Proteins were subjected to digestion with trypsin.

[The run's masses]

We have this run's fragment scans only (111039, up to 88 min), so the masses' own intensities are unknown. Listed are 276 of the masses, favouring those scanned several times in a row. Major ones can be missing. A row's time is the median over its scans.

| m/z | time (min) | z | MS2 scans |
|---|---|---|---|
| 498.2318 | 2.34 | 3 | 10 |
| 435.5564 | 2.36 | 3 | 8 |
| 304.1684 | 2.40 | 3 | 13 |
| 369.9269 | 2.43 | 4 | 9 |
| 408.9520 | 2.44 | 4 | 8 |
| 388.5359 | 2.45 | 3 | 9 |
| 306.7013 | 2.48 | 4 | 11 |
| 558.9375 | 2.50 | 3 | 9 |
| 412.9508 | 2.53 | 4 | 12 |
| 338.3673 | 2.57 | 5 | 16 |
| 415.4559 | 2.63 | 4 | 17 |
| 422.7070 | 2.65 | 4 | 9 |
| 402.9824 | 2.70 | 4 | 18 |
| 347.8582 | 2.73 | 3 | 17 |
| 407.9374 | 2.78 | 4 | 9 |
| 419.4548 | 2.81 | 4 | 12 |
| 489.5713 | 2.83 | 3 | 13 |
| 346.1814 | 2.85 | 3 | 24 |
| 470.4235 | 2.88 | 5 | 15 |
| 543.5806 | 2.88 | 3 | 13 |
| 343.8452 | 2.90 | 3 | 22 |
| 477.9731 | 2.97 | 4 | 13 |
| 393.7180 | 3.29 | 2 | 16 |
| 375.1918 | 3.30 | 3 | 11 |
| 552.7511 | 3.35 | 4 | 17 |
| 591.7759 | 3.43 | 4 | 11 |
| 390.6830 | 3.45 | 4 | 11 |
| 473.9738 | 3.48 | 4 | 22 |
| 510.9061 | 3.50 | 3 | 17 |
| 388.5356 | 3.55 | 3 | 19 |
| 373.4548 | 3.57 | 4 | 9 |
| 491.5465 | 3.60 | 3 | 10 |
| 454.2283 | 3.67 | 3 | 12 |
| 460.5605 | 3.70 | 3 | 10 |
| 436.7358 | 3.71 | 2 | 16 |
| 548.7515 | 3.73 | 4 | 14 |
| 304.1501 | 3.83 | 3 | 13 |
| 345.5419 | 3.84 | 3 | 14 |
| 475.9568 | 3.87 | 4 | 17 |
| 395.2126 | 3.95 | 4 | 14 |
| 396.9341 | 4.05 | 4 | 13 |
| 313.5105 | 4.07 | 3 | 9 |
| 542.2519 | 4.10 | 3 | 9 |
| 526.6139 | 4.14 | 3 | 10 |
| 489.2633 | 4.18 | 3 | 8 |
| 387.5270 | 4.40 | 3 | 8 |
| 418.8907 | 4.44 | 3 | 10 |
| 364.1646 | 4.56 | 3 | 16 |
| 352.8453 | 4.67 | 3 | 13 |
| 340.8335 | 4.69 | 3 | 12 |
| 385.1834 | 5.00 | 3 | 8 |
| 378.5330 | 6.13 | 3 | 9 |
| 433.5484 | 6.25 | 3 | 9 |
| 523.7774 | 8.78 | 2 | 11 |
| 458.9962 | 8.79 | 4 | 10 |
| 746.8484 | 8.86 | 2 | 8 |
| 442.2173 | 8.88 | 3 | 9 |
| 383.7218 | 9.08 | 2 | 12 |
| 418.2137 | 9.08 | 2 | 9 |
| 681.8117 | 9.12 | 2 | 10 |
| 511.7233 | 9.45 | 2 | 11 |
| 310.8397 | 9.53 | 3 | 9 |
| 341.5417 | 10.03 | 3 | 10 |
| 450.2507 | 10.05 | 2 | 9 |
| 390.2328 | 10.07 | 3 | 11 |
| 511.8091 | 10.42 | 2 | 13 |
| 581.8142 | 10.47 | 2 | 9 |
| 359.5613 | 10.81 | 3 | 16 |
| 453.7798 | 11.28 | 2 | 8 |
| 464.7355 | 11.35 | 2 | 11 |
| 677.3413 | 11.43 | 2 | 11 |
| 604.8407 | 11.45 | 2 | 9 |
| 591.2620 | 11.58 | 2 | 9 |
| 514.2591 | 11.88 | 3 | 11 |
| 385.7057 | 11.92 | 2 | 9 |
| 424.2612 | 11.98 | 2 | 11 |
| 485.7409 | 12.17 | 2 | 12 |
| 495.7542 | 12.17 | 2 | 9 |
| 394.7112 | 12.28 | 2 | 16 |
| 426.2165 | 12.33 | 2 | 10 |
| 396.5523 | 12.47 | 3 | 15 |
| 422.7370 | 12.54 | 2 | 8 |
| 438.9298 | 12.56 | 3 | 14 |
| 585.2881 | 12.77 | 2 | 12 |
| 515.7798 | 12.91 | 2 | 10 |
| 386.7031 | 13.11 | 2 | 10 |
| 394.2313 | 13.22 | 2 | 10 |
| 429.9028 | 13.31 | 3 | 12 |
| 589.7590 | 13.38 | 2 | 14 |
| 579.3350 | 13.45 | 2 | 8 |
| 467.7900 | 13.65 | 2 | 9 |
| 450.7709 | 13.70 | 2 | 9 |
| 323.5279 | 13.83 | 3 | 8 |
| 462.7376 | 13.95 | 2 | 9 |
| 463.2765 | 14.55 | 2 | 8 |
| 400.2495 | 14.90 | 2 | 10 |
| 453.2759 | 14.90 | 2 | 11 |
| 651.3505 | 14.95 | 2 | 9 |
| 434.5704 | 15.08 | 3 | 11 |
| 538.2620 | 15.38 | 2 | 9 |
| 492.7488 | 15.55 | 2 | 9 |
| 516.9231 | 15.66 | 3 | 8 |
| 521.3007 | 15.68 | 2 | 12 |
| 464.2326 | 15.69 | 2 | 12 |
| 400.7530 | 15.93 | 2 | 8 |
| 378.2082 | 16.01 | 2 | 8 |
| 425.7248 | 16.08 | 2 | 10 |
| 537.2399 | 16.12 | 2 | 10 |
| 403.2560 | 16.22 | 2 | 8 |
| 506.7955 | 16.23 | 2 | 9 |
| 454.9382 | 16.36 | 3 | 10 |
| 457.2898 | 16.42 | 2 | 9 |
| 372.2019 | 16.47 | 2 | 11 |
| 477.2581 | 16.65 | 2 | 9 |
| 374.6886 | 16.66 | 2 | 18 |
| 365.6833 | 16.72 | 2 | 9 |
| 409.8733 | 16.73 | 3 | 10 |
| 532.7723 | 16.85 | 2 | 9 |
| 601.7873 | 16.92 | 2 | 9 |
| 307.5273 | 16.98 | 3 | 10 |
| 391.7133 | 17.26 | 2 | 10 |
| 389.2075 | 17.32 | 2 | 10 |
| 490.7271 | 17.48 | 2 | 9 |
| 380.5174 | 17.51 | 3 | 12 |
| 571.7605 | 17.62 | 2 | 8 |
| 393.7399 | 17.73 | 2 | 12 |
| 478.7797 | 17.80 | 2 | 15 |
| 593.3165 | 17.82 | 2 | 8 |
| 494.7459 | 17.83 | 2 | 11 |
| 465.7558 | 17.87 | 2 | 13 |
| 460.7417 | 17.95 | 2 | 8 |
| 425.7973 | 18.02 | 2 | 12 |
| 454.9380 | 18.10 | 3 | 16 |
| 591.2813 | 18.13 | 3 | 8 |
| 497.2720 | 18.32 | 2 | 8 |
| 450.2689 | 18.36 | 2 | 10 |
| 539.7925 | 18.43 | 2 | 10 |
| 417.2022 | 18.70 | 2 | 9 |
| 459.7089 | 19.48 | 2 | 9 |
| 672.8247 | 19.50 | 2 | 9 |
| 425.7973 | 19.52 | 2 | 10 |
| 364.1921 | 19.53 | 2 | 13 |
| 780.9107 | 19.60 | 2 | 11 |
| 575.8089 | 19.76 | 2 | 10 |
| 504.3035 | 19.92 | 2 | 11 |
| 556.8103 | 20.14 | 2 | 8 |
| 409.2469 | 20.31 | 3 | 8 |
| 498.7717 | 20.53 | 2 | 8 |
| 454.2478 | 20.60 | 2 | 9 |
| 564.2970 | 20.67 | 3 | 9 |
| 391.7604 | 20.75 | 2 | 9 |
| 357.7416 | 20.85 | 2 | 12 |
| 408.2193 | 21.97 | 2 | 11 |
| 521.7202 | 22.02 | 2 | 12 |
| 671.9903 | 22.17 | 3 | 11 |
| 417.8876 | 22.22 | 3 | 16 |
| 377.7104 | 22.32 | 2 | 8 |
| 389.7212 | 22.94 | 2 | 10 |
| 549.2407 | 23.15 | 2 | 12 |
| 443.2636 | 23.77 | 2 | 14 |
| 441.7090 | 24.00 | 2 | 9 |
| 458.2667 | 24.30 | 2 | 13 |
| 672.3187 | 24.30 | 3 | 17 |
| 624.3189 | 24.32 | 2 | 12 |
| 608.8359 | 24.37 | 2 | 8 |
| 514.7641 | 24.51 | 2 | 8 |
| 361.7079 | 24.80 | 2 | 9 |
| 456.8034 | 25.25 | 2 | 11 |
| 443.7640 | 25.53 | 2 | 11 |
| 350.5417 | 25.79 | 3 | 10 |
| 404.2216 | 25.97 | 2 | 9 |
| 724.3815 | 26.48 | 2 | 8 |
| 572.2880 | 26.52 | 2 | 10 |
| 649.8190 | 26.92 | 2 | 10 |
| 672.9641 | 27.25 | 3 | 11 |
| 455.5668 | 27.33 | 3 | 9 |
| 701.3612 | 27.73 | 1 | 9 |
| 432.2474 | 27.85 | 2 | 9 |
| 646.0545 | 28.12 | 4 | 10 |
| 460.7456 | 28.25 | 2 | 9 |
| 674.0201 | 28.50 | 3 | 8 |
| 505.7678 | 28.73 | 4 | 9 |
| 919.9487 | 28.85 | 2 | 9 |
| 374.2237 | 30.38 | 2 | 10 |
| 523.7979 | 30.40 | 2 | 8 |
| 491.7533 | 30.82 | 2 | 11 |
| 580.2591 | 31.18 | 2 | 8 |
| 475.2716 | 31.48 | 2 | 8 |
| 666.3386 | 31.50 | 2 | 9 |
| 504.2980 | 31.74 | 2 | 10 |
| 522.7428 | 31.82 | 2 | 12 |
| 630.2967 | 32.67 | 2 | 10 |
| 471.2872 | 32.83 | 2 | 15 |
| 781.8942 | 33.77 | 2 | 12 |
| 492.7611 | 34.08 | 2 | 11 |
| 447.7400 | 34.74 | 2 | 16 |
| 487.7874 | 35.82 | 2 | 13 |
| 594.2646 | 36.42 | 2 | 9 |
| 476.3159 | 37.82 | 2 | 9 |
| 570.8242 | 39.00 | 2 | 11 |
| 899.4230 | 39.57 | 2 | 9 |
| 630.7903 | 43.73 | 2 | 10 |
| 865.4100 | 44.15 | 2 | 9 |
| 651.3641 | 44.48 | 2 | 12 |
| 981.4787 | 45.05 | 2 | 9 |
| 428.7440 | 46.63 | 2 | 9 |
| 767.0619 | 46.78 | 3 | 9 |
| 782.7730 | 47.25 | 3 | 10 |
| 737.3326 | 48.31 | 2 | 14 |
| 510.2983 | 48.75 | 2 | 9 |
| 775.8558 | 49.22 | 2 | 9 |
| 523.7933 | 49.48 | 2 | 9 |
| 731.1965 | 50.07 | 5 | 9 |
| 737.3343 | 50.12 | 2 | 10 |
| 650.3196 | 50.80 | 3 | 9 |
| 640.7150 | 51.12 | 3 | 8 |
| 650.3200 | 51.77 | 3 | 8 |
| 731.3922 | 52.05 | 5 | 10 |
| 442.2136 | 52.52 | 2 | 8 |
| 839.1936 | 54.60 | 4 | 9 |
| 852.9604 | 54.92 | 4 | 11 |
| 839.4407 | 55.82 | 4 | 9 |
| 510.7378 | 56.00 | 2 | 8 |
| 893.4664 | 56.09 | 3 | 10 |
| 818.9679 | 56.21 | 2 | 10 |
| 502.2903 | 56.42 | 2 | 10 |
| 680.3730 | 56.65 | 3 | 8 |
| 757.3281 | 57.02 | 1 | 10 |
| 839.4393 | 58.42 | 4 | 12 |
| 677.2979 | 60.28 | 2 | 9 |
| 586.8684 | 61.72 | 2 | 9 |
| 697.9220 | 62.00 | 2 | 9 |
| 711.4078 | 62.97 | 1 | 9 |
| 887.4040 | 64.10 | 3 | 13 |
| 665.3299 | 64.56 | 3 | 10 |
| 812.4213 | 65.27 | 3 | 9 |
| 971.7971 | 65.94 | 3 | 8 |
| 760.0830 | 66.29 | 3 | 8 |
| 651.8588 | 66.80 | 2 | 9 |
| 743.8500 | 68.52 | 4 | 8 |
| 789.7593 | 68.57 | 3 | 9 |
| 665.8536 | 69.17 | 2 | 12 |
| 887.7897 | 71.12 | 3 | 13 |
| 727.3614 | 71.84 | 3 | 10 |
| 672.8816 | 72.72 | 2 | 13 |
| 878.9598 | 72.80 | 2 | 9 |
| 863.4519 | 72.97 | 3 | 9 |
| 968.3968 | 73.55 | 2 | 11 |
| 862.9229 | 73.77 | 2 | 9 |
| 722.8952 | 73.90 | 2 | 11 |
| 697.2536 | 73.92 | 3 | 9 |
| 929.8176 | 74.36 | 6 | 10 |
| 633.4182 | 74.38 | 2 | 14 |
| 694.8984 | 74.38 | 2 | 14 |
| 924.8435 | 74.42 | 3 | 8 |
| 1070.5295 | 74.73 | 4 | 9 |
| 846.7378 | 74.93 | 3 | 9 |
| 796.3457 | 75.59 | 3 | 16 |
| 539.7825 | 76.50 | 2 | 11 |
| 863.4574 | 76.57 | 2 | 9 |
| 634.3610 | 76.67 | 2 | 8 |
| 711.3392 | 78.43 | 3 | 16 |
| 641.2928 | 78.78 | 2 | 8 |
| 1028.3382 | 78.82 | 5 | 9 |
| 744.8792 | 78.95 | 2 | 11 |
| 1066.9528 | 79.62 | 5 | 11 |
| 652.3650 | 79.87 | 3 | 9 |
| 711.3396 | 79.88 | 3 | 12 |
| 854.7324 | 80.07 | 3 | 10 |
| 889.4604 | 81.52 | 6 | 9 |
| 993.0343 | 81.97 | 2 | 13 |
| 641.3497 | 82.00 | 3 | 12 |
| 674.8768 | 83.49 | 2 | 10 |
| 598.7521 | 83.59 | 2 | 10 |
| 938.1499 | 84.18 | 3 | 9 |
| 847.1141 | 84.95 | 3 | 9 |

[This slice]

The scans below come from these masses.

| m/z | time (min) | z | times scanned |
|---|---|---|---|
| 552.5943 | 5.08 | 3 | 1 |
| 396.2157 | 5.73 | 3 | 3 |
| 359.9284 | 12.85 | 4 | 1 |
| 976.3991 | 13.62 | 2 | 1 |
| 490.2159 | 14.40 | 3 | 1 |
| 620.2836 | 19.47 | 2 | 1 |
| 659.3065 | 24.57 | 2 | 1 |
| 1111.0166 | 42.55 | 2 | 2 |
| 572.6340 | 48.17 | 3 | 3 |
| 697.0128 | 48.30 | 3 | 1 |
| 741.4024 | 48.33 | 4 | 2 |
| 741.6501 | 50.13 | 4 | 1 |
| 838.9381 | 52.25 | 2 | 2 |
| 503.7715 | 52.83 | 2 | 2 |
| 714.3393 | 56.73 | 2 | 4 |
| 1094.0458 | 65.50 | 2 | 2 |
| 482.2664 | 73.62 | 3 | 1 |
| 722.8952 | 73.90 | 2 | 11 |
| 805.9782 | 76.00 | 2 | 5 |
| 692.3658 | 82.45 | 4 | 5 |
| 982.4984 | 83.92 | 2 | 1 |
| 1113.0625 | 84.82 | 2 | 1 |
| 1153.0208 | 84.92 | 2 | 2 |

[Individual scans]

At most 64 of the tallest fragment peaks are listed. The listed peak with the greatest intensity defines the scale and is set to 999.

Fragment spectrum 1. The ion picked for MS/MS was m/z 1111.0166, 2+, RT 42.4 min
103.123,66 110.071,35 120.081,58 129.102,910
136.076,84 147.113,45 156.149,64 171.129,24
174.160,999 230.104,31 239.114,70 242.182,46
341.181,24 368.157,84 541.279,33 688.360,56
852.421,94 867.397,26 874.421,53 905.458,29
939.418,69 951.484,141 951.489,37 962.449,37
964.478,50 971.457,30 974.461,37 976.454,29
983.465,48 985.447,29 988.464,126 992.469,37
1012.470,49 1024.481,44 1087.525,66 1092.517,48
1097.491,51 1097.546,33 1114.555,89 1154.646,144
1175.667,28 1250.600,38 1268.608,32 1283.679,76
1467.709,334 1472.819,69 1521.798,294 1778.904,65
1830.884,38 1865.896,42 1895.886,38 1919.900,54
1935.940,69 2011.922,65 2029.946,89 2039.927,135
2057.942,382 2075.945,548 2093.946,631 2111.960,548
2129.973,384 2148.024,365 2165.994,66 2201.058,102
Annotated peaks: no assignments
Shortlist: no peptide assigned

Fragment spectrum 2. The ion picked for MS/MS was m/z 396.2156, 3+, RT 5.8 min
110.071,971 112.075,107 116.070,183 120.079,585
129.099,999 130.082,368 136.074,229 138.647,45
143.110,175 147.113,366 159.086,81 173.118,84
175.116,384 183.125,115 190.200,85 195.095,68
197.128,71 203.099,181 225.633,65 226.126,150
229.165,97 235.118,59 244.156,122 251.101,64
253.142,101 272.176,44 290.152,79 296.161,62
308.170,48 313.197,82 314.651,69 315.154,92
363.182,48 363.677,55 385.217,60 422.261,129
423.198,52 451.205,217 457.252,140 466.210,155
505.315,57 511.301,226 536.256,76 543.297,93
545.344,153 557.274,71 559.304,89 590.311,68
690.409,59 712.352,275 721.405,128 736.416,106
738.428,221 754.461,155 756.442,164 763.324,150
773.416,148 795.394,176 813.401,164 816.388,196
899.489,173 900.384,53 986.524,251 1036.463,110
Annotated peaks:
m/z 110.071: immonium H
m/z 120.079: b2-NH3++
m/z 147.113: y1+
m/z 225.633: b4++
m/z 313.197: b3+
m/z 590.311: y5+
m/z 712.352: b6+
m/z 795.394: b7-H2O+
m/z 813.401: b7+
Shortlist:
* RVGHFDTLNK 99%

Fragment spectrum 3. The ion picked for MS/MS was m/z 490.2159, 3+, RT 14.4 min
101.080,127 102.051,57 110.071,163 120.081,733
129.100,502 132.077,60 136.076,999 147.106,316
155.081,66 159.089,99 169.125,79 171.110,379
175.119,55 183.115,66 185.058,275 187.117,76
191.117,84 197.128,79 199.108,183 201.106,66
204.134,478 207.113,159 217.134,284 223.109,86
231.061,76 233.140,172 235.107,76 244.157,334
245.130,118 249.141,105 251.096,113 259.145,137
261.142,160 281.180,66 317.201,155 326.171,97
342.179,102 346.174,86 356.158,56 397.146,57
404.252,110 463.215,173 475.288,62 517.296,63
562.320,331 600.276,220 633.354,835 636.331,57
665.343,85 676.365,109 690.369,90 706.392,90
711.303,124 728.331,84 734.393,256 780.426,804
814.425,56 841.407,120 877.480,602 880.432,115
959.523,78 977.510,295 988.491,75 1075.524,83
Annotated peaks:
m/z 110.071: immonium H
m/z 120.081: immonium F
m/z 136.076: immonium Y
m/z 204.134: y2+
m/z 223.109: y5-H2O++
m/z 231.061: b2+
m/z 356.158: y7-NH3++
m/z 397.146: int. HGSD
m/z 463.215: y5+
m/z 600.276: y6+
m/z 711.303: y7-NH3+
m/z 728.331: y7+
m/z 841.407: y8+
m/z 988.491: y9+
m/z 1075.524: y10+
Shortlist:
* DDYSFIQHGSDGK 99%

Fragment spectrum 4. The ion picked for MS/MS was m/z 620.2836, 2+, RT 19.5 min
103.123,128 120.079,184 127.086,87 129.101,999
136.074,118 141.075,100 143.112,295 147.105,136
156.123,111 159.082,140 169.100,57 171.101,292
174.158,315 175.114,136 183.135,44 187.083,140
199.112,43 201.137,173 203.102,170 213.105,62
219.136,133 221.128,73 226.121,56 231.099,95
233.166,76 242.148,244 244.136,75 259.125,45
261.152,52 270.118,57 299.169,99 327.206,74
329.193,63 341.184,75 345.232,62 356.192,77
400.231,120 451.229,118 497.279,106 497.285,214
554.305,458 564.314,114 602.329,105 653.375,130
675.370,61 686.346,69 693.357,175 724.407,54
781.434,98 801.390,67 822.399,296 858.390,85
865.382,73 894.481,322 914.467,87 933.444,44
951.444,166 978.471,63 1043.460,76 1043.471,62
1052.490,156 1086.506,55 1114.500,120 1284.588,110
Annotated peaks:
m/z 120.079: immonium F
m/z 451.229: y3+
m/z 564.314: y4+
m/z 693.357: y5+
m/z 822.399: y6+
m/z 951.444: y7+
m/z 1052.490: y8+
Shortlist:
* GETEEEIFER at M+1 90%

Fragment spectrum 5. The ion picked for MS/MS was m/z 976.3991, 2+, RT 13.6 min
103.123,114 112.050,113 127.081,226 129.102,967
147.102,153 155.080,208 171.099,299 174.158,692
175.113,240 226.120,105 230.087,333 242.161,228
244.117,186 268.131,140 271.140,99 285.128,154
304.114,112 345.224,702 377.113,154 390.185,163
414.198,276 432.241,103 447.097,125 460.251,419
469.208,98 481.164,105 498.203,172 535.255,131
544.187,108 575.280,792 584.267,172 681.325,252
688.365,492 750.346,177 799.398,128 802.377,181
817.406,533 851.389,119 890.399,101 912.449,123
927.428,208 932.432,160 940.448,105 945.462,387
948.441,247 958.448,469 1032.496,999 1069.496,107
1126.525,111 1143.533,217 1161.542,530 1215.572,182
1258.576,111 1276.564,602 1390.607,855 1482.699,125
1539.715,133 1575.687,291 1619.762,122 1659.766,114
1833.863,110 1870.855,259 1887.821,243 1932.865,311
Annotated peaks:
m/z 345.224: y3+
m/z 377.113: b4+
m/z 460.251: y4+
m/z 544.187: b6-H2O+
m/z 575.280: y5+
m/z 688.365: y6+
m/z 799.398: y7-H2O+
m/z 817.406: y7+
m/z 945.462: y8+
m/z 1032.496: y9+
m/z 1143.533: y10-H2O+
m/z 1161.542: y10+
m/z 1276.564: y11+
m/z 1390.607: y12+
m/z 1575.687: y14+
Shortlist:
* GDGM(ox)GQNDESQEIDDGLR 99%

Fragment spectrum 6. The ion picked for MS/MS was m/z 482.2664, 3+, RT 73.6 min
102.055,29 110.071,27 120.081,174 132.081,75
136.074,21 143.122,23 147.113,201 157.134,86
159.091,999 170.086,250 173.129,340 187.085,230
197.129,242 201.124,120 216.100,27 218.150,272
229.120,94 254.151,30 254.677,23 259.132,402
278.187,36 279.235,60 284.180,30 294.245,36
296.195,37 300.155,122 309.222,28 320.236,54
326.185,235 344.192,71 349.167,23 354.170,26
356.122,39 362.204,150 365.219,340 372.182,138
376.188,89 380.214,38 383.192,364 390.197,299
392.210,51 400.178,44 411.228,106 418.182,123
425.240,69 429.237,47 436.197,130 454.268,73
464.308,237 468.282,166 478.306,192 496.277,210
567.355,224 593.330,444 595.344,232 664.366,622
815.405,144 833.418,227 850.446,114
Annotated peaks:
m/z 102.055: immonium E
m/z 120.081: immonium F
m/z 147.113: y1+
m/z 159.091: immonium W
m/z 197.129: b2+
m/z 201.124: y2-NH3+
m/z 218.150: y2+
m/z 229.120: int. VE
m/z 278.187: b3-H2O+
m/z 296.195: b3+
m/z 300.155: int. EGI
m/z 365.219: y3+
m/z 376.188: int. DIF
m/z 383.192: int. PVEG
m/z 425.240: b4+
m/z 478.306: y4+
m/z 496.277: int. PVEGI
m/z 593.330: y5+
m/z 595.344: b6+
m/z 664.366: y6+
m/z 833.418: y7-NH3+
m/z 850.446: y7+
Shortlist:
* VPVEGIWADIFAK 99%

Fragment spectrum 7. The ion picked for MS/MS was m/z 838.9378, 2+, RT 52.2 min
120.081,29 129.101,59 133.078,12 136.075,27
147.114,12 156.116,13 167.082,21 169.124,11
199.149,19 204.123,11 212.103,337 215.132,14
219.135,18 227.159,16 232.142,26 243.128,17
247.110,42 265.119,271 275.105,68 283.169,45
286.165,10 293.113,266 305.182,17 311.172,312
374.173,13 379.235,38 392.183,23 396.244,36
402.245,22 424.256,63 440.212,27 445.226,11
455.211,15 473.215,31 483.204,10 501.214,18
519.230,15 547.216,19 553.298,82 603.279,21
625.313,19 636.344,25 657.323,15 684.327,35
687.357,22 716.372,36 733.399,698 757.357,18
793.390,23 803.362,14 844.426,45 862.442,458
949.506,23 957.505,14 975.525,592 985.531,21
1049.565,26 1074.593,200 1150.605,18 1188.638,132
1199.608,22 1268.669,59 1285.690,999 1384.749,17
Annotated peaks:
m/z 120.081: immonium F
m/z 136.075: immonium Y
m/z 212.103: int. PN
m/z 232.142: y2+
m/z 265.119: a2+
m/z 275.105: b2-H2O+
m/z 293.113: b2+
m/z 311.172: int. VPN
m/z 374.173: b3-H2O+
m/z 392.183: b3+
m/z 402.245: y4+
m/z 424.256: int. PNVI
m/z 553.298: int. PNVIE
m/z 603.279: b5+
m/z 636.344: y6+
m/z 716.372: y7-NH3+
m/z 733.399: y7+
m/z 844.426: y8-H2O+
m/z 862.442: y8+
m/z 975.525: y9+
m/z 1074.593: y10+
m/z 1188.638: y11+
m/z 1268.669: y12-NH3+
m/z 1285.690: y12+
m/z 1384.749: y13+
Shortlist:
* EYVPNVIEPSFGIGR 99%

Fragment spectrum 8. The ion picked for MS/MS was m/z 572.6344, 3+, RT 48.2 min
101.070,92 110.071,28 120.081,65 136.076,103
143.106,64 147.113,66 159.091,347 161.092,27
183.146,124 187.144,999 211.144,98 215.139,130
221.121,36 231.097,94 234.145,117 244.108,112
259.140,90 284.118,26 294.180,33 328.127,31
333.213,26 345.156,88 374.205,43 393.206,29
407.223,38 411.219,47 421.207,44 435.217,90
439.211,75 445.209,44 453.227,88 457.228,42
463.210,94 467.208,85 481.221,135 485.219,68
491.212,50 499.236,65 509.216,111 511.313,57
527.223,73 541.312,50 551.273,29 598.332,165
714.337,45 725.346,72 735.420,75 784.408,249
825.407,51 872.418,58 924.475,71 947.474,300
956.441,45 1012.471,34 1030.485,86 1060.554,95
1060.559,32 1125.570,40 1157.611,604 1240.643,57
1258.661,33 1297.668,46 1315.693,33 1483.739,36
Annotated peaks:
m/z 110.071: immonium H
m/z 136.076: immonium Y
m/z 147.113: y1+
m/z 159.091: immonium W
m/z 187.144: a2+
m/z 211.144: int. PL
m/z 215.139: b2+
m/z 234.145: y2+
m/z 244.108: int. WG
m/z 333.213: y3+
m/z 345.156: int. WGT
m/z 374.205: int. PLY
m/z 541.312: y5+
m/z 598.332: y6+
m/z 784.408: y7+
m/z 947.474: y8+
m/z 1060.559: y9+
m/z 1157.611: y10+
m/z 1240.643: y11-H2O+
m/z 1258.661: y11+
m/z 1297.668: y12-H2O+
m/z 1483.739: y13-H2O+
Shortlist:
* TIWGTPLYWGHAVSK 99%

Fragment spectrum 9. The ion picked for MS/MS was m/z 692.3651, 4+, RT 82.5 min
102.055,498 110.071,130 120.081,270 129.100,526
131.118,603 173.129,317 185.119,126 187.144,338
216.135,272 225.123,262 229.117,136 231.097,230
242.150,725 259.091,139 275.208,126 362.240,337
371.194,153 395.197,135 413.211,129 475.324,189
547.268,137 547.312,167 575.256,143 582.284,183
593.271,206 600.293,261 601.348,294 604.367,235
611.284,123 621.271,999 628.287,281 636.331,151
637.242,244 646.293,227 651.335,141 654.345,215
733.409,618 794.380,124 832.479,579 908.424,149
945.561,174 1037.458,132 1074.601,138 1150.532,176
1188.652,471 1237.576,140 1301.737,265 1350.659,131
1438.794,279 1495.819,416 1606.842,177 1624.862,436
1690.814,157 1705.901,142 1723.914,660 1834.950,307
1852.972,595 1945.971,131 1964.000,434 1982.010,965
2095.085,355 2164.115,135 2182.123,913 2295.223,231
Annotated peaks:
m/z 102.055: immonium E
m/z 110.071: immonium H
m/z 216.135: int. SK
m/z 225.123: b2-NH3+
m/z 229.117: int. EV
m/z 231.097: int. ET
m/z 242.150: b2+
m/z 259.091: int. EE
m/z 275.208: y2+
m/z 362.240: y3+
m/z 371.194: b3+
m/z 475.324: y4+
m/z 604.367: y5+
m/z 654.345: b6-H2O+
m/z 733.409: y6+
m/z 832.479: y7+
m/z 945.561: y8+
m/z 1074.601: y9+
m/z 1188.652: y10+
m/z 1301.737: y11+
m/z 1438.794: y12+
m/z 1495.819: y13+
m/z 1606.842: y14-H2O+
m/z 1624.862: y14+
m/z 1705.901: y15-H2O+
m/z 1723.914: y15+
m/z 1834.950: y16-H2O+
m/z 1852.972: y16+
m/z 1964.000: y17-H2O+
m/z 1982.010: y17+
m/z 2095.085: y18+
m/z 2164.115: y19-H2O+
m/z 2182.123: y19+
m/z 2295.223: y20+
Shortlist:
* LQETLSLEEVEGHLNEIVEEISKK 99%

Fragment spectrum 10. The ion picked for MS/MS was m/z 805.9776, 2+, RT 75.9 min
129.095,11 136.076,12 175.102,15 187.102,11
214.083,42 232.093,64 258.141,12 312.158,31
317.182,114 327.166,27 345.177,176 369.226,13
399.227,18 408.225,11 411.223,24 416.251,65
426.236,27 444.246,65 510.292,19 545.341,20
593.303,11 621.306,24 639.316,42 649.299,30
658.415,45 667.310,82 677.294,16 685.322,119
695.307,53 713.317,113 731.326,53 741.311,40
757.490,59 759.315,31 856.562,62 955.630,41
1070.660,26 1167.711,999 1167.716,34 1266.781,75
Annotated peaks:
m/z 214.083: b3-H2O+
m/z 232.093: b3+
m/z 312.158: int. VPD
m/z 317.182: a4+
m/z 327.166: b4-H2O+
m/z 345.177: b4+
m/z 411.223: int. VPDV
m/z 416.251: a5+
m/z 426.236: b5-H2O+
m/z 444.246: b5+
m/z 510.292: int. PDVVV
m/z 545.341: y5+
m/z 757.490: y7+
m/z 856.562: y8+
m/z 955.630: y9+
m/z 1070.660: y10+
m/z 1167.711: y11+
m/z 1266.781: y12+
Shortlist:
* SSGLVPDVVVIVATVR 99%

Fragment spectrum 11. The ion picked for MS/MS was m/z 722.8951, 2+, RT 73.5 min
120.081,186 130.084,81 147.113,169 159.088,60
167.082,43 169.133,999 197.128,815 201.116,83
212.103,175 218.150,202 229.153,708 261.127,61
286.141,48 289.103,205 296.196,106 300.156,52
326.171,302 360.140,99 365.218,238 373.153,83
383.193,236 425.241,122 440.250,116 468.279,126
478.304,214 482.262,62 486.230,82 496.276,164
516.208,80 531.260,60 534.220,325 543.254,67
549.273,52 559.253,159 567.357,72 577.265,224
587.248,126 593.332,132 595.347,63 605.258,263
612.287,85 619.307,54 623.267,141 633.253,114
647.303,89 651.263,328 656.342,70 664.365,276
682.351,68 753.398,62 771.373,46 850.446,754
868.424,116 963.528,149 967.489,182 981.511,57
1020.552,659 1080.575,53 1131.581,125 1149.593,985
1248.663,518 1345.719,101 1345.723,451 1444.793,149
The same neutral mass as scan 6, in a different charge state and at about the same time. The peaks in common include scan 6's b6+, y1+, y2+, y3+, y4+, y5+, y6+ and y7+.
Annotated peaks:
m/z 120.081: immonium F
m/z 130.084: y1-NH3+
m/z 147.113: y1+
m/z 169.133: a2+
m/z 197.128: b2+
m/z 218.150: y2+
m/z 286.141: int. VEG
m/z 296.196: b3+
m/z 300.156: int. EGI
m/z 326.171: int. PVE
m/z 365.218: y3+
m/z 373.153: int. WAD
m/z 383.193: int. PVEG
m/z 425.241: b4+
m/z 478.304: y4+
m/z 482.262: b5+
m/z 496.276: int. PVEGI
m/z 593.332: y5+
m/z 595.347: b6+
m/z 664.365: y6+
m/z 850.446: y7+
m/z 963.528: y8+
m/z 967.489: b9+
m/z 1020.552: y9+
m/z 1080.575: b10+
m/z 1131.581: y10-H2O+
m/z 1149.593: y10+
m/z 1248.663: y11+
m/z 1345.719: y12+
m/z 1444.793: precursor+
Shortlist:
* VPVEGIWADIFAK 99%

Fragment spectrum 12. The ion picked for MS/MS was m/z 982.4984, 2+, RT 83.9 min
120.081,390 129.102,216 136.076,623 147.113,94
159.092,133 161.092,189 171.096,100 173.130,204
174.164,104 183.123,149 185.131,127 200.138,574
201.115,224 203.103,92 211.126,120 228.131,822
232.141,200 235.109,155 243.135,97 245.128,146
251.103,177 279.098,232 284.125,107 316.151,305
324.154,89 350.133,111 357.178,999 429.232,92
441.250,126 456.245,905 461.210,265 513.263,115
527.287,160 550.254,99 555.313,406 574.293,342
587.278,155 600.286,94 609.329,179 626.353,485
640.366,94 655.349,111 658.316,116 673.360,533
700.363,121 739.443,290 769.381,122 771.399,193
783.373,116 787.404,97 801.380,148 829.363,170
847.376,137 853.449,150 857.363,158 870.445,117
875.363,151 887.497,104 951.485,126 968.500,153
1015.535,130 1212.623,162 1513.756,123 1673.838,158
Annotated peaks:
m/z 120.081: immonium F
m/z 136.076: immonium Y
m/z 161.092: y2+
m/z 200.138: a2+
m/z 228.131: b2+
m/z 235.109: int. YA
m/z 243.135: int. IE
m/z 245.128: int. PF
m/z 251.103: int. DY-CO
m/z 279.098: int. DY
m/z 316.151: int. TVD
m/z 324.154: y3+
m/z 350.133: int. DYA
m/z 357.178: b3+
m/z 429.232: int. ITVD
m/z 456.245: b4+
m/z 555.313: b5+
m/z 609.329: b6-NH3+
m/z 626.353: b6+
m/z 739.443: b7+
m/z 951.485: b9-NH3+
m/z 968.500: b9+
m/z 1212.623: b11+
Shortlist:
* NIEVVAINDPFITVDYAA 99%

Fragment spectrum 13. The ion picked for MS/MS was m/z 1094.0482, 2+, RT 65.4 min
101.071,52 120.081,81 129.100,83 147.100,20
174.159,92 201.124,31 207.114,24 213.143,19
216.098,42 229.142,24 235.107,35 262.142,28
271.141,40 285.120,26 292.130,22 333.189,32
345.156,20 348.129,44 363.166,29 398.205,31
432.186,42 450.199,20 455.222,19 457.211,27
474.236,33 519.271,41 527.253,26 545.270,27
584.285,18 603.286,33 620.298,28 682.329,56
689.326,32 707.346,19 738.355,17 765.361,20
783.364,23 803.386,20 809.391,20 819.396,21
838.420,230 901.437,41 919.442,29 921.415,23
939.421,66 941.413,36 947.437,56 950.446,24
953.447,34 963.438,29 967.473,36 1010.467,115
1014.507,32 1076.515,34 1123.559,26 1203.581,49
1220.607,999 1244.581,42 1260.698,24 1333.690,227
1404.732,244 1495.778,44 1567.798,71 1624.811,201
Annotated peaks:
m/z 101.071: immonium Q
m/z 120.081: immonium F
m/z 201.124: int. SL
m/z 207.114: a2+
m/z 216.098: int. SQ
m/z 235.107: b2+
m/z 292.130: int. GYA
m/z 333.189: y3+
m/z 345.156: b3-H2O+
m/z 363.166: b3+
m/z 432.186: b4-H2O+
m/z 450.199: b4+
m/z 519.271: y4+
m/z 545.270: b5-H2O+
m/z 603.286: b6-NH3+
m/z 620.298: b6+
m/z 682.329: y5+
m/z 765.361: b7-H2O+
m/z 783.364: b7+
m/z 838.420: y7+
m/z 950.446: b9-NH3+
m/z 953.447: y8+
m/z 967.473: b9+
m/z 1010.467: y9+
m/z 1123.559: y10+
m/z 1203.581: y11-NH3+
m/z 1220.607: y11+
m/z 1333.690: y12+
m/z 1404.732: y13+
m/z 1567.798: y14+
m/z 1624.811: y15+
Shortlist:
* FSQSLGYALPIGDGVYWASR 99%

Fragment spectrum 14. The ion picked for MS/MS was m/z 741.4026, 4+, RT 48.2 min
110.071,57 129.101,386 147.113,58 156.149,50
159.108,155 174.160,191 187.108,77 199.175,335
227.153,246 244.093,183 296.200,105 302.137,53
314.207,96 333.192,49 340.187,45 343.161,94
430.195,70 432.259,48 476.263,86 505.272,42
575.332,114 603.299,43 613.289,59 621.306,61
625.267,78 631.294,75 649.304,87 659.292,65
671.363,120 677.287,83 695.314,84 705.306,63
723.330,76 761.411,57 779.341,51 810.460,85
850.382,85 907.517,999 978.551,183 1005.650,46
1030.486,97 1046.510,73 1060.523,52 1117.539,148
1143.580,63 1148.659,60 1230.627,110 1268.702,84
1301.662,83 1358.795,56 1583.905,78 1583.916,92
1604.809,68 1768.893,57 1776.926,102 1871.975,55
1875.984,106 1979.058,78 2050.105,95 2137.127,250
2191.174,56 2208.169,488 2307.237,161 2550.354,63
Annotated peaks:
m/z 110.071: immonium H
m/z 129.101: y1-H2O+
m/z 147.113: y1+
m/z 187.108: int. SV
m/z 244.093: int. DQ
m/z 296.200: b3-H2O+
m/z 302.137: int. SVD
m/z 314.207: b3+
m/z 333.192: y2+
m/z 343.161: int. VDQ
m/z 430.195: int. SVDQ
m/z 432.259: y3+
m/z 476.263: int. PAAHV
m/z 575.332: int. PAAHVV
m/z 810.460: y7+
m/z 907.517: y8+
m/z 978.551: y9+
m/z 1148.659: y11+
m/z 1358.795: y13+
m/z 1583.905: y16+
m/z 1604.809: b17+
m/z 1871.975: b20+
m/z 1979.058: y20+
m/z 2050.105: y21+
m/z 2137.127: y22+
m/z 2208.169: y23+
m/z 2307.237: y24+
Shortlist:
* LLSVDQVASANSGHPGAPLGLAPAAHVVWK 99%

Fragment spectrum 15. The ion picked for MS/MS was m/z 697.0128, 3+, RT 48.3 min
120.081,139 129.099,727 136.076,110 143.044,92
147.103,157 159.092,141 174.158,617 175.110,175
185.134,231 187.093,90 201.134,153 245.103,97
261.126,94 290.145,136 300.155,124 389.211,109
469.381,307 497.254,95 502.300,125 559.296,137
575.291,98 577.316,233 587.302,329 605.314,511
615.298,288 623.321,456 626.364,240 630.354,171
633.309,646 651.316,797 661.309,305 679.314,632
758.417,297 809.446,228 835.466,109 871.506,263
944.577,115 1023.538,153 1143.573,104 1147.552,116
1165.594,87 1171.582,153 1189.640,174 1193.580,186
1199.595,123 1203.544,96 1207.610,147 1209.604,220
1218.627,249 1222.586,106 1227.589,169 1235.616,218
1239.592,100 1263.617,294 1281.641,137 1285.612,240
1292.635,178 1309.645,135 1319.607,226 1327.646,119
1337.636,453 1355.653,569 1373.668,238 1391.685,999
Annotated peaks:
m/z 261.126: b2+
m/z 290.145: y2+
m/z 389.211: y3+
m/z 502.300: y4+
m/z 630.354: y5+
m/z 758.417: y6+
m/z 871.506: y7+
Shortlist:
* IM(ox)VGSNLDDEQLQQIVDR 90%

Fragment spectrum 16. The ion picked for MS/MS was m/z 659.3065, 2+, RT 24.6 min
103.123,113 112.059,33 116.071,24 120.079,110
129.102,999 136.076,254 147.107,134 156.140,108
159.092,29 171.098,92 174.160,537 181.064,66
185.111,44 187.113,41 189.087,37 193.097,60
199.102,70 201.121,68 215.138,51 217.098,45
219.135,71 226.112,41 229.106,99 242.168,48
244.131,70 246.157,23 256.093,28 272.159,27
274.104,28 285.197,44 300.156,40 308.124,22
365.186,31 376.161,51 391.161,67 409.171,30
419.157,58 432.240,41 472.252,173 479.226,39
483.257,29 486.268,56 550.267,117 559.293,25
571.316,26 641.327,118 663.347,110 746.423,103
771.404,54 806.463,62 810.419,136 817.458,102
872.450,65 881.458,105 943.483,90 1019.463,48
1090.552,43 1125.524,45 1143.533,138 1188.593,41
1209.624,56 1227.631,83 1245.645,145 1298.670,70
Annotated peaks:
m/z 120.079: immonium F
m/z 129.102: y1-H2O+
m/z 136.076: immonium Y
m/z 189.087: a2+
m/z 201.121: y2-NH3+
m/z 256.093: b3-H2O+
m/z 274.104: b3+
m/z 365.186: y3+
m/z 419.157: b4-H2O+
m/z 479.226: y4+
m/z 486.268: y5-CH4SO+
m/z 550.267: y5+
m/z 663.347: y6+
m/z 746.423: y7-CH4SO+
m/z 810.419: y7+
m/z 817.458: y8-CH4SO+
m/z 881.458: y8+
Shortlist:
* ESGYAFIANM(ox)AK 90%
Probably co-isolated: NNFATIADPEAR, 2+, precursor 659.82. Ions: y2+ 246.157, b3+ 376.161, y4+ 472.252, y7+ 771.404, y8+ 872.450, y9+ 943.483, y10+ 1090.552

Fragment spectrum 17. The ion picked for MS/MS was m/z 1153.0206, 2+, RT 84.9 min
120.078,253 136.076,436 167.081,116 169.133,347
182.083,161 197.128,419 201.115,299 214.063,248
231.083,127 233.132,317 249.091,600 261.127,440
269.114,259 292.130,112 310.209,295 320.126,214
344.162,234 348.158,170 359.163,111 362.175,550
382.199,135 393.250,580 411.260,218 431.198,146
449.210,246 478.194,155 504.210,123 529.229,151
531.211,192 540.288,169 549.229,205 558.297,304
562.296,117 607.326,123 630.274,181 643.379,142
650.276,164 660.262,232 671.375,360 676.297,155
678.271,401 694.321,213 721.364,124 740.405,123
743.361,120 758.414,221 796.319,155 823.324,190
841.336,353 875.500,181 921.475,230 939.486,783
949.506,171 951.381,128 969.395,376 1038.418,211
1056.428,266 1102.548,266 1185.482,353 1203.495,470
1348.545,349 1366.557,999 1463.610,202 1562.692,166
Annotated peaks:
m/z 136.076: immonium Y
m/z 169.133: int. PV-CO
m/z 182.083: y1+
m/z 197.128: int. PV
m/z 233.132: int. M(ox)L-CO
m/z 249.091: int. TM(ox)
m/z 261.127: int. M(ox)L
m/z 269.114: y2+
m/z 292.130: a3+
m/z 320.126: b3+
m/z 344.162: int. LTM(ox)-H2O
m/z 348.158: int. M(ox)LS
m/z 362.175: int. LTM(ox)
m/z 382.199: y3+
m/z 411.260: int. PVLT
m/z 478.194: b5+
m/z 529.229: y4+
m/z 549.229: b6+
m/z 558.297: int. PVLTM(ox)
m/z 630.274: y5+
m/z 650.276: a7+
m/z 660.262: b7-H2O+
m/z 671.375: int. PVLTM(ox)L
m/z 678.271: b7+
m/z 743.361: y6+
m/z 823.324: b8-H2O+
m/z 841.336: b8+
m/z 921.475: y8-H2O+
m/z 939.486: y8+
m/z 951.381: b9-H2O+
m/z 969.395: b9+
m/z 1038.418: b10-H2O+
m/z 1056.428: b10+
m/z 1102.548: y9+
m/z 1185.482: b11-H2O+
m/z 1203.495: b11+
m/z 1348.545: b12-H2O+
m/z 1366.557: b12+
m/z 1463.610: b13+
m/z 1562.692: b14+
Shortlist:
* FGDSAAEYQSFYPVLTM(ox)LSY 99%

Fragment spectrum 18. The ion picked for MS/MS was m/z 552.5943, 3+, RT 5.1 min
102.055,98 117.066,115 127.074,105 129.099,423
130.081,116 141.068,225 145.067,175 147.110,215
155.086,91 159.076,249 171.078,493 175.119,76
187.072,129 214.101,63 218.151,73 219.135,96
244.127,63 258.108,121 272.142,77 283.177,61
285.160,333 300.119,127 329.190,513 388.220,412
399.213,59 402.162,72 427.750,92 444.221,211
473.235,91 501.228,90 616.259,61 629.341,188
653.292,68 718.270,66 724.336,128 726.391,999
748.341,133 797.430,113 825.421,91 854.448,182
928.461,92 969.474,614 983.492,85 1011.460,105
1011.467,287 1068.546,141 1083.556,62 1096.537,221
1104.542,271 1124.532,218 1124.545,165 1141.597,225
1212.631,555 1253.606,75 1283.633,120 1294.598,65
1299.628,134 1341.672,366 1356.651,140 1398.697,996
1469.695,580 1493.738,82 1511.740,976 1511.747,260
Annotated peaks:
m/z 102.055: immonium E
m/z 159.076: a2+
m/z 175.119: y1+
m/z 187.072: b2+
m/z 214.101: y4-NH3++
m/z 244.127: int. SGV
m/z 258.108: int. P(ox)GS
m/z 283.177: int. PGK
m/z 300.119: b3+
m/z 329.190: y3+
m/z 399.213: y8++
m/z 402.162: int. P(ox)GSSG
m/z 444.221: y4+
m/z 501.228: int. P(ox)GSSGV
m/z 629.341: y6+
m/z 726.391: y7+
m/z 797.430: y8+
m/z 854.448: y9+
m/z 969.474: y10+
m/z 1068.546: y11+
m/z 1299.628: y14+
m/z 1356.651: y15+
m/z 1469.695: y16+
Shortlist:
* GEP(ox)GSSGVDGAPGKDGPR 90%

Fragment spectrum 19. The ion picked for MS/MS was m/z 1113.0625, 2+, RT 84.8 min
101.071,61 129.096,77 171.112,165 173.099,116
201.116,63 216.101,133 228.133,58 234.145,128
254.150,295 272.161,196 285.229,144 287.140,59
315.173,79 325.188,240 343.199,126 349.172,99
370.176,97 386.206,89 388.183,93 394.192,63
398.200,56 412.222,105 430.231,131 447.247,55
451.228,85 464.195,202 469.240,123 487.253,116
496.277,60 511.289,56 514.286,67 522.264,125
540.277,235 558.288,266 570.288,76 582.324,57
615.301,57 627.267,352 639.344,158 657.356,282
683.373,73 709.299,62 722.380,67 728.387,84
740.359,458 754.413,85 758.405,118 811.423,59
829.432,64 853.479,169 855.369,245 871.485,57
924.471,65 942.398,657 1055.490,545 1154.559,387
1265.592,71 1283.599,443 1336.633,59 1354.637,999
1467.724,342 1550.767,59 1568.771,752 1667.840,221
Annotated peaks:
m/z 101.071: immonium Q
m/z 171.112: b2+
m/z 228.133: int. QV
m/z 234.145: y2+
m/z 254.150: b3-H2O+
m/z 272.161: b3+
m/z 325.188: b4-H2O+
m/z 343.199: b4+
m/z 349.172: y3+
m/z 386.206: int. ASQV
m/z 388.183: int. TASQ
m/z 412.222: b5-H2O+
m/z 430.231: b5+
m/z 464.195: y4+
m/z 540.277: b6-H2O+
m/z 558.288: b6+
m/z 627.267: y5+
m/z 639.344: b7-H2O+
m/z 657.356: b7+
m/z 758.405: b8+
m/z 853.479: b9-H2O+
m/z 855.369: y7+
m/z 871.485: b9+
m/z 942.398: y8+
m/z 1055.490: y9+
m/z 1154.559: y10+
m/z 1265.592: y11-H2O+
m/z 1283.599: y11+
m/z 1336.633: y12-H2O+
m/z 1354.637: y12+
m/z 1467.724: y13+
m/z 1550.767: y14-H2O+
m/z 1568.771: y14+
m/z 1667.840: y15+
Shortlist:
* AVTASQVTIAEVISDLYDDSK 99%

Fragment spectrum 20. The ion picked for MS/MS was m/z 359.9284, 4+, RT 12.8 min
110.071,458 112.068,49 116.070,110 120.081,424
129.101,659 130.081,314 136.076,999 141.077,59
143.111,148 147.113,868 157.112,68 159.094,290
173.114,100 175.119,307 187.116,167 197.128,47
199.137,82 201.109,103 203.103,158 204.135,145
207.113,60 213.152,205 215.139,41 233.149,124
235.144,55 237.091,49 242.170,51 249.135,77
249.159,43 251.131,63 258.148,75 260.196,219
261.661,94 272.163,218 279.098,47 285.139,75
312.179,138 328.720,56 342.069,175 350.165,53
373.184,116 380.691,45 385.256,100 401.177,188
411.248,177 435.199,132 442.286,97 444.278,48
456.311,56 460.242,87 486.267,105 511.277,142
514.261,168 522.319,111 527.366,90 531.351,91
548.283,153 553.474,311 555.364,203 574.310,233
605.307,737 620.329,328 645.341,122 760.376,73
Annotated peaks:
m/z 110.071: immonium H
m/z 136.076: immonium Y
m/z 175.119: y1+
m/z 312.179: y2+
m/z 373.184: a3+
m/z 380.691: y6++
m/z 401.177: b3+
m/z 411.248: y3+
m/z 486.267: a4+
m/z 514.261: b4+
m/z 574.310: y4+
m/z 645.341: y5+
m/z 760.376: y6+
Shortlist:
* DRELYDAYVHR 99%

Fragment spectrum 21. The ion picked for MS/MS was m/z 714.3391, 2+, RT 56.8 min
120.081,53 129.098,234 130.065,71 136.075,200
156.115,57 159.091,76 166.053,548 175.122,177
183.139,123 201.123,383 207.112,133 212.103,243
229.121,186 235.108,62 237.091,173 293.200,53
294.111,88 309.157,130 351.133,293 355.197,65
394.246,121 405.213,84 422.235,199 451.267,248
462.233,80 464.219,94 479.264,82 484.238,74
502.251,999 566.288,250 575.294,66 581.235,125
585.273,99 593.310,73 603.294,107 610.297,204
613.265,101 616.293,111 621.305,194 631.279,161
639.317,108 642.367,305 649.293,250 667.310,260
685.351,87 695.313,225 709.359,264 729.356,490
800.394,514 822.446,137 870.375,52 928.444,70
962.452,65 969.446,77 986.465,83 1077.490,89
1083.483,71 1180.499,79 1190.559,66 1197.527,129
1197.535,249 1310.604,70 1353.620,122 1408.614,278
Annotated peaks:
m/z 120.081: immonium F
m/z 166.053: y1+
m/z 201.123: a2+
m/z 229.121: b2+
m/z 237.091: y2+
m/z 294.111: y3+
m/z 351.133: y4+
m/z 464.219: y5+
m/z 631.279: b6-H2O+
m/z 649.293: b6+
Shortlist:
* IDTFGDLTTIGGAM(ox) 99%

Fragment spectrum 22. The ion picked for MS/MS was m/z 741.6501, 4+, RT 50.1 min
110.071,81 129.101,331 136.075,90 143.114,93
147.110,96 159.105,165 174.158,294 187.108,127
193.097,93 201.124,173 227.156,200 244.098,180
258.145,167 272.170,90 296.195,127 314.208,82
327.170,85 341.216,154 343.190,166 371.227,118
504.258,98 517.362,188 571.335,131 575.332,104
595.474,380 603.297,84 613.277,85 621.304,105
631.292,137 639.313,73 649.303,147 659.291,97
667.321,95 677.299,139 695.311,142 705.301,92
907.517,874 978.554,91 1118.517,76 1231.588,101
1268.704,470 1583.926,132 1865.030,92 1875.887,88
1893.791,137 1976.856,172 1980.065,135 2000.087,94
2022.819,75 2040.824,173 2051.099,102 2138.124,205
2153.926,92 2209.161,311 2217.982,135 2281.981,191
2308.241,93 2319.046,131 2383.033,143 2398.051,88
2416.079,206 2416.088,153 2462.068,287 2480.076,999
Compared with scan 14, this peptide measures about 0.99 Da heavier. The peaks in common include scan 14's b3+, y8+, y9+ and y16+. Moved by the same mass: scan 14's y20+ to 1980.065, y21+ to 2051.099, y22+ to 2138.124, y23+ to 2209.161, y24+ to 2308.241.
Annotated peaks:
m/z 110.071: immonium H
m/z 258.145: int. VAS
m/z 296.195: b3-H2O+
m/z 314.208: b3+
m/z 575.332: int. PAAHVV
m/z 907.517: y8+
m/z 978.554: y9+
m/z 1583.926: y16+
m/z 1865.030: y19+
m/z 1980.065: y20+
m/z 2051.099: y21+
m/z 2138.124: y22+
m/z 2209.161: y23+
m/z 2308.241: y24+
Shortlist:
* LLSVDQVASAN(deam)SGHPGAPLGLAPAAHVVWK 65%
* LLSVDQVASANSGHPGAPLGLAPAAHVVWK at M+1 10%
* LLSVDQ(deam)VASANSGHPGAPLGLAPAAHVVWK 5%
* none of these 20%

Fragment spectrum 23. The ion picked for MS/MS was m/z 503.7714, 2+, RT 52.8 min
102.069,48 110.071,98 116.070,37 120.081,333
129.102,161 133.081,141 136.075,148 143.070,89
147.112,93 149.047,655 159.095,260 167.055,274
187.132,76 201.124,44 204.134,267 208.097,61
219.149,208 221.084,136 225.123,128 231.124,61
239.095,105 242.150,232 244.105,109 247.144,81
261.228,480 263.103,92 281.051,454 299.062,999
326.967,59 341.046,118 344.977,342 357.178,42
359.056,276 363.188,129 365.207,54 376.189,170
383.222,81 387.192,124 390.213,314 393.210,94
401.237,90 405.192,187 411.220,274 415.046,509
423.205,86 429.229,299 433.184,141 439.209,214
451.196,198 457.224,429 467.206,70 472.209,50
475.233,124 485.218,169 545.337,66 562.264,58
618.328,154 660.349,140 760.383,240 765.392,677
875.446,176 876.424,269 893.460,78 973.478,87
Annotated peaks:
m/z 120.081: immonium F
m/z 129.102: y1-H2O+
m/z 147.112: y1+
m/z 204.134: y2+
m/z 225.123: b2-NH3+
m/z 242.150: b2+
m/z 376.189: int. FDL
m/z 390.213: y3+
m/z 562.264: int. FDLW
m/z 618.328: y5+
m/z 765.392: y6+
m/z 875.446: y7-H2O+
m/z 876.424: y7-NH3+
m/z 893.460: y7+
Shortlist:
* LQFDLWGK 99%

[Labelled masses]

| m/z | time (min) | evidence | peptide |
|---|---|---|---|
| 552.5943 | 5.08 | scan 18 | GEP(ox)GSSGVDGAPGKDGPR |
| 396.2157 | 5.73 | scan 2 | RVGHFDTLNK |
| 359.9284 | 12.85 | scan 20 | DRELYDAYVHR |
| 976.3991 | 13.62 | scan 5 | GDGM(ox)GQNDESQEIDDGLR |
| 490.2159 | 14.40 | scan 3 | DDYSFIQHGSDGK |
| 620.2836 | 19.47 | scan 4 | GETEEEIFER at M+1 |
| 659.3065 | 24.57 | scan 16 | ESGYAFIANM(ox)AK |
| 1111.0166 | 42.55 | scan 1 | unlabelled |
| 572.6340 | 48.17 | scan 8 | TIWGTPLYWGHAVSK |
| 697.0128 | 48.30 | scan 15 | IM(ox)VGSNLDDEQLQQIVDR |
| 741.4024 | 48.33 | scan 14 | LLSVDQVASANSGHPGAPLGLAPAAHVVWK |
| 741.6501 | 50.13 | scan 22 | LLSVDQVASAN(deam)SGHPGAPLGLAPAAHVVWK (uncertain) |
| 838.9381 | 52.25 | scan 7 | EYVPNVIEPSFGIGR |
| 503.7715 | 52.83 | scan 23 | LQFDLWGK |
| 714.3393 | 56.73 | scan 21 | IDTFGDLTTIGGAM(ox) |
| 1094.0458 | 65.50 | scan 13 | FSQSLGYALPIGDGVYWASR |
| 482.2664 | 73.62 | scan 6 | VPVEGIWADIFAK |
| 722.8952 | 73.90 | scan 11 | VPVEGIWADIFAK |
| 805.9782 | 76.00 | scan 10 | SSGLVPDVVVIVATVR |
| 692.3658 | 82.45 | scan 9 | LQETLSLEEVEGHLNEIVEEISKK |
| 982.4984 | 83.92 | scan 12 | NIEVVAINDPFITVDYAA |
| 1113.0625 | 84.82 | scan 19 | AVTASQVTIAEVISDLYDDSK |
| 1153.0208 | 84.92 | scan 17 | FGDSAAEYQSFYPVLTM(ox)LSY |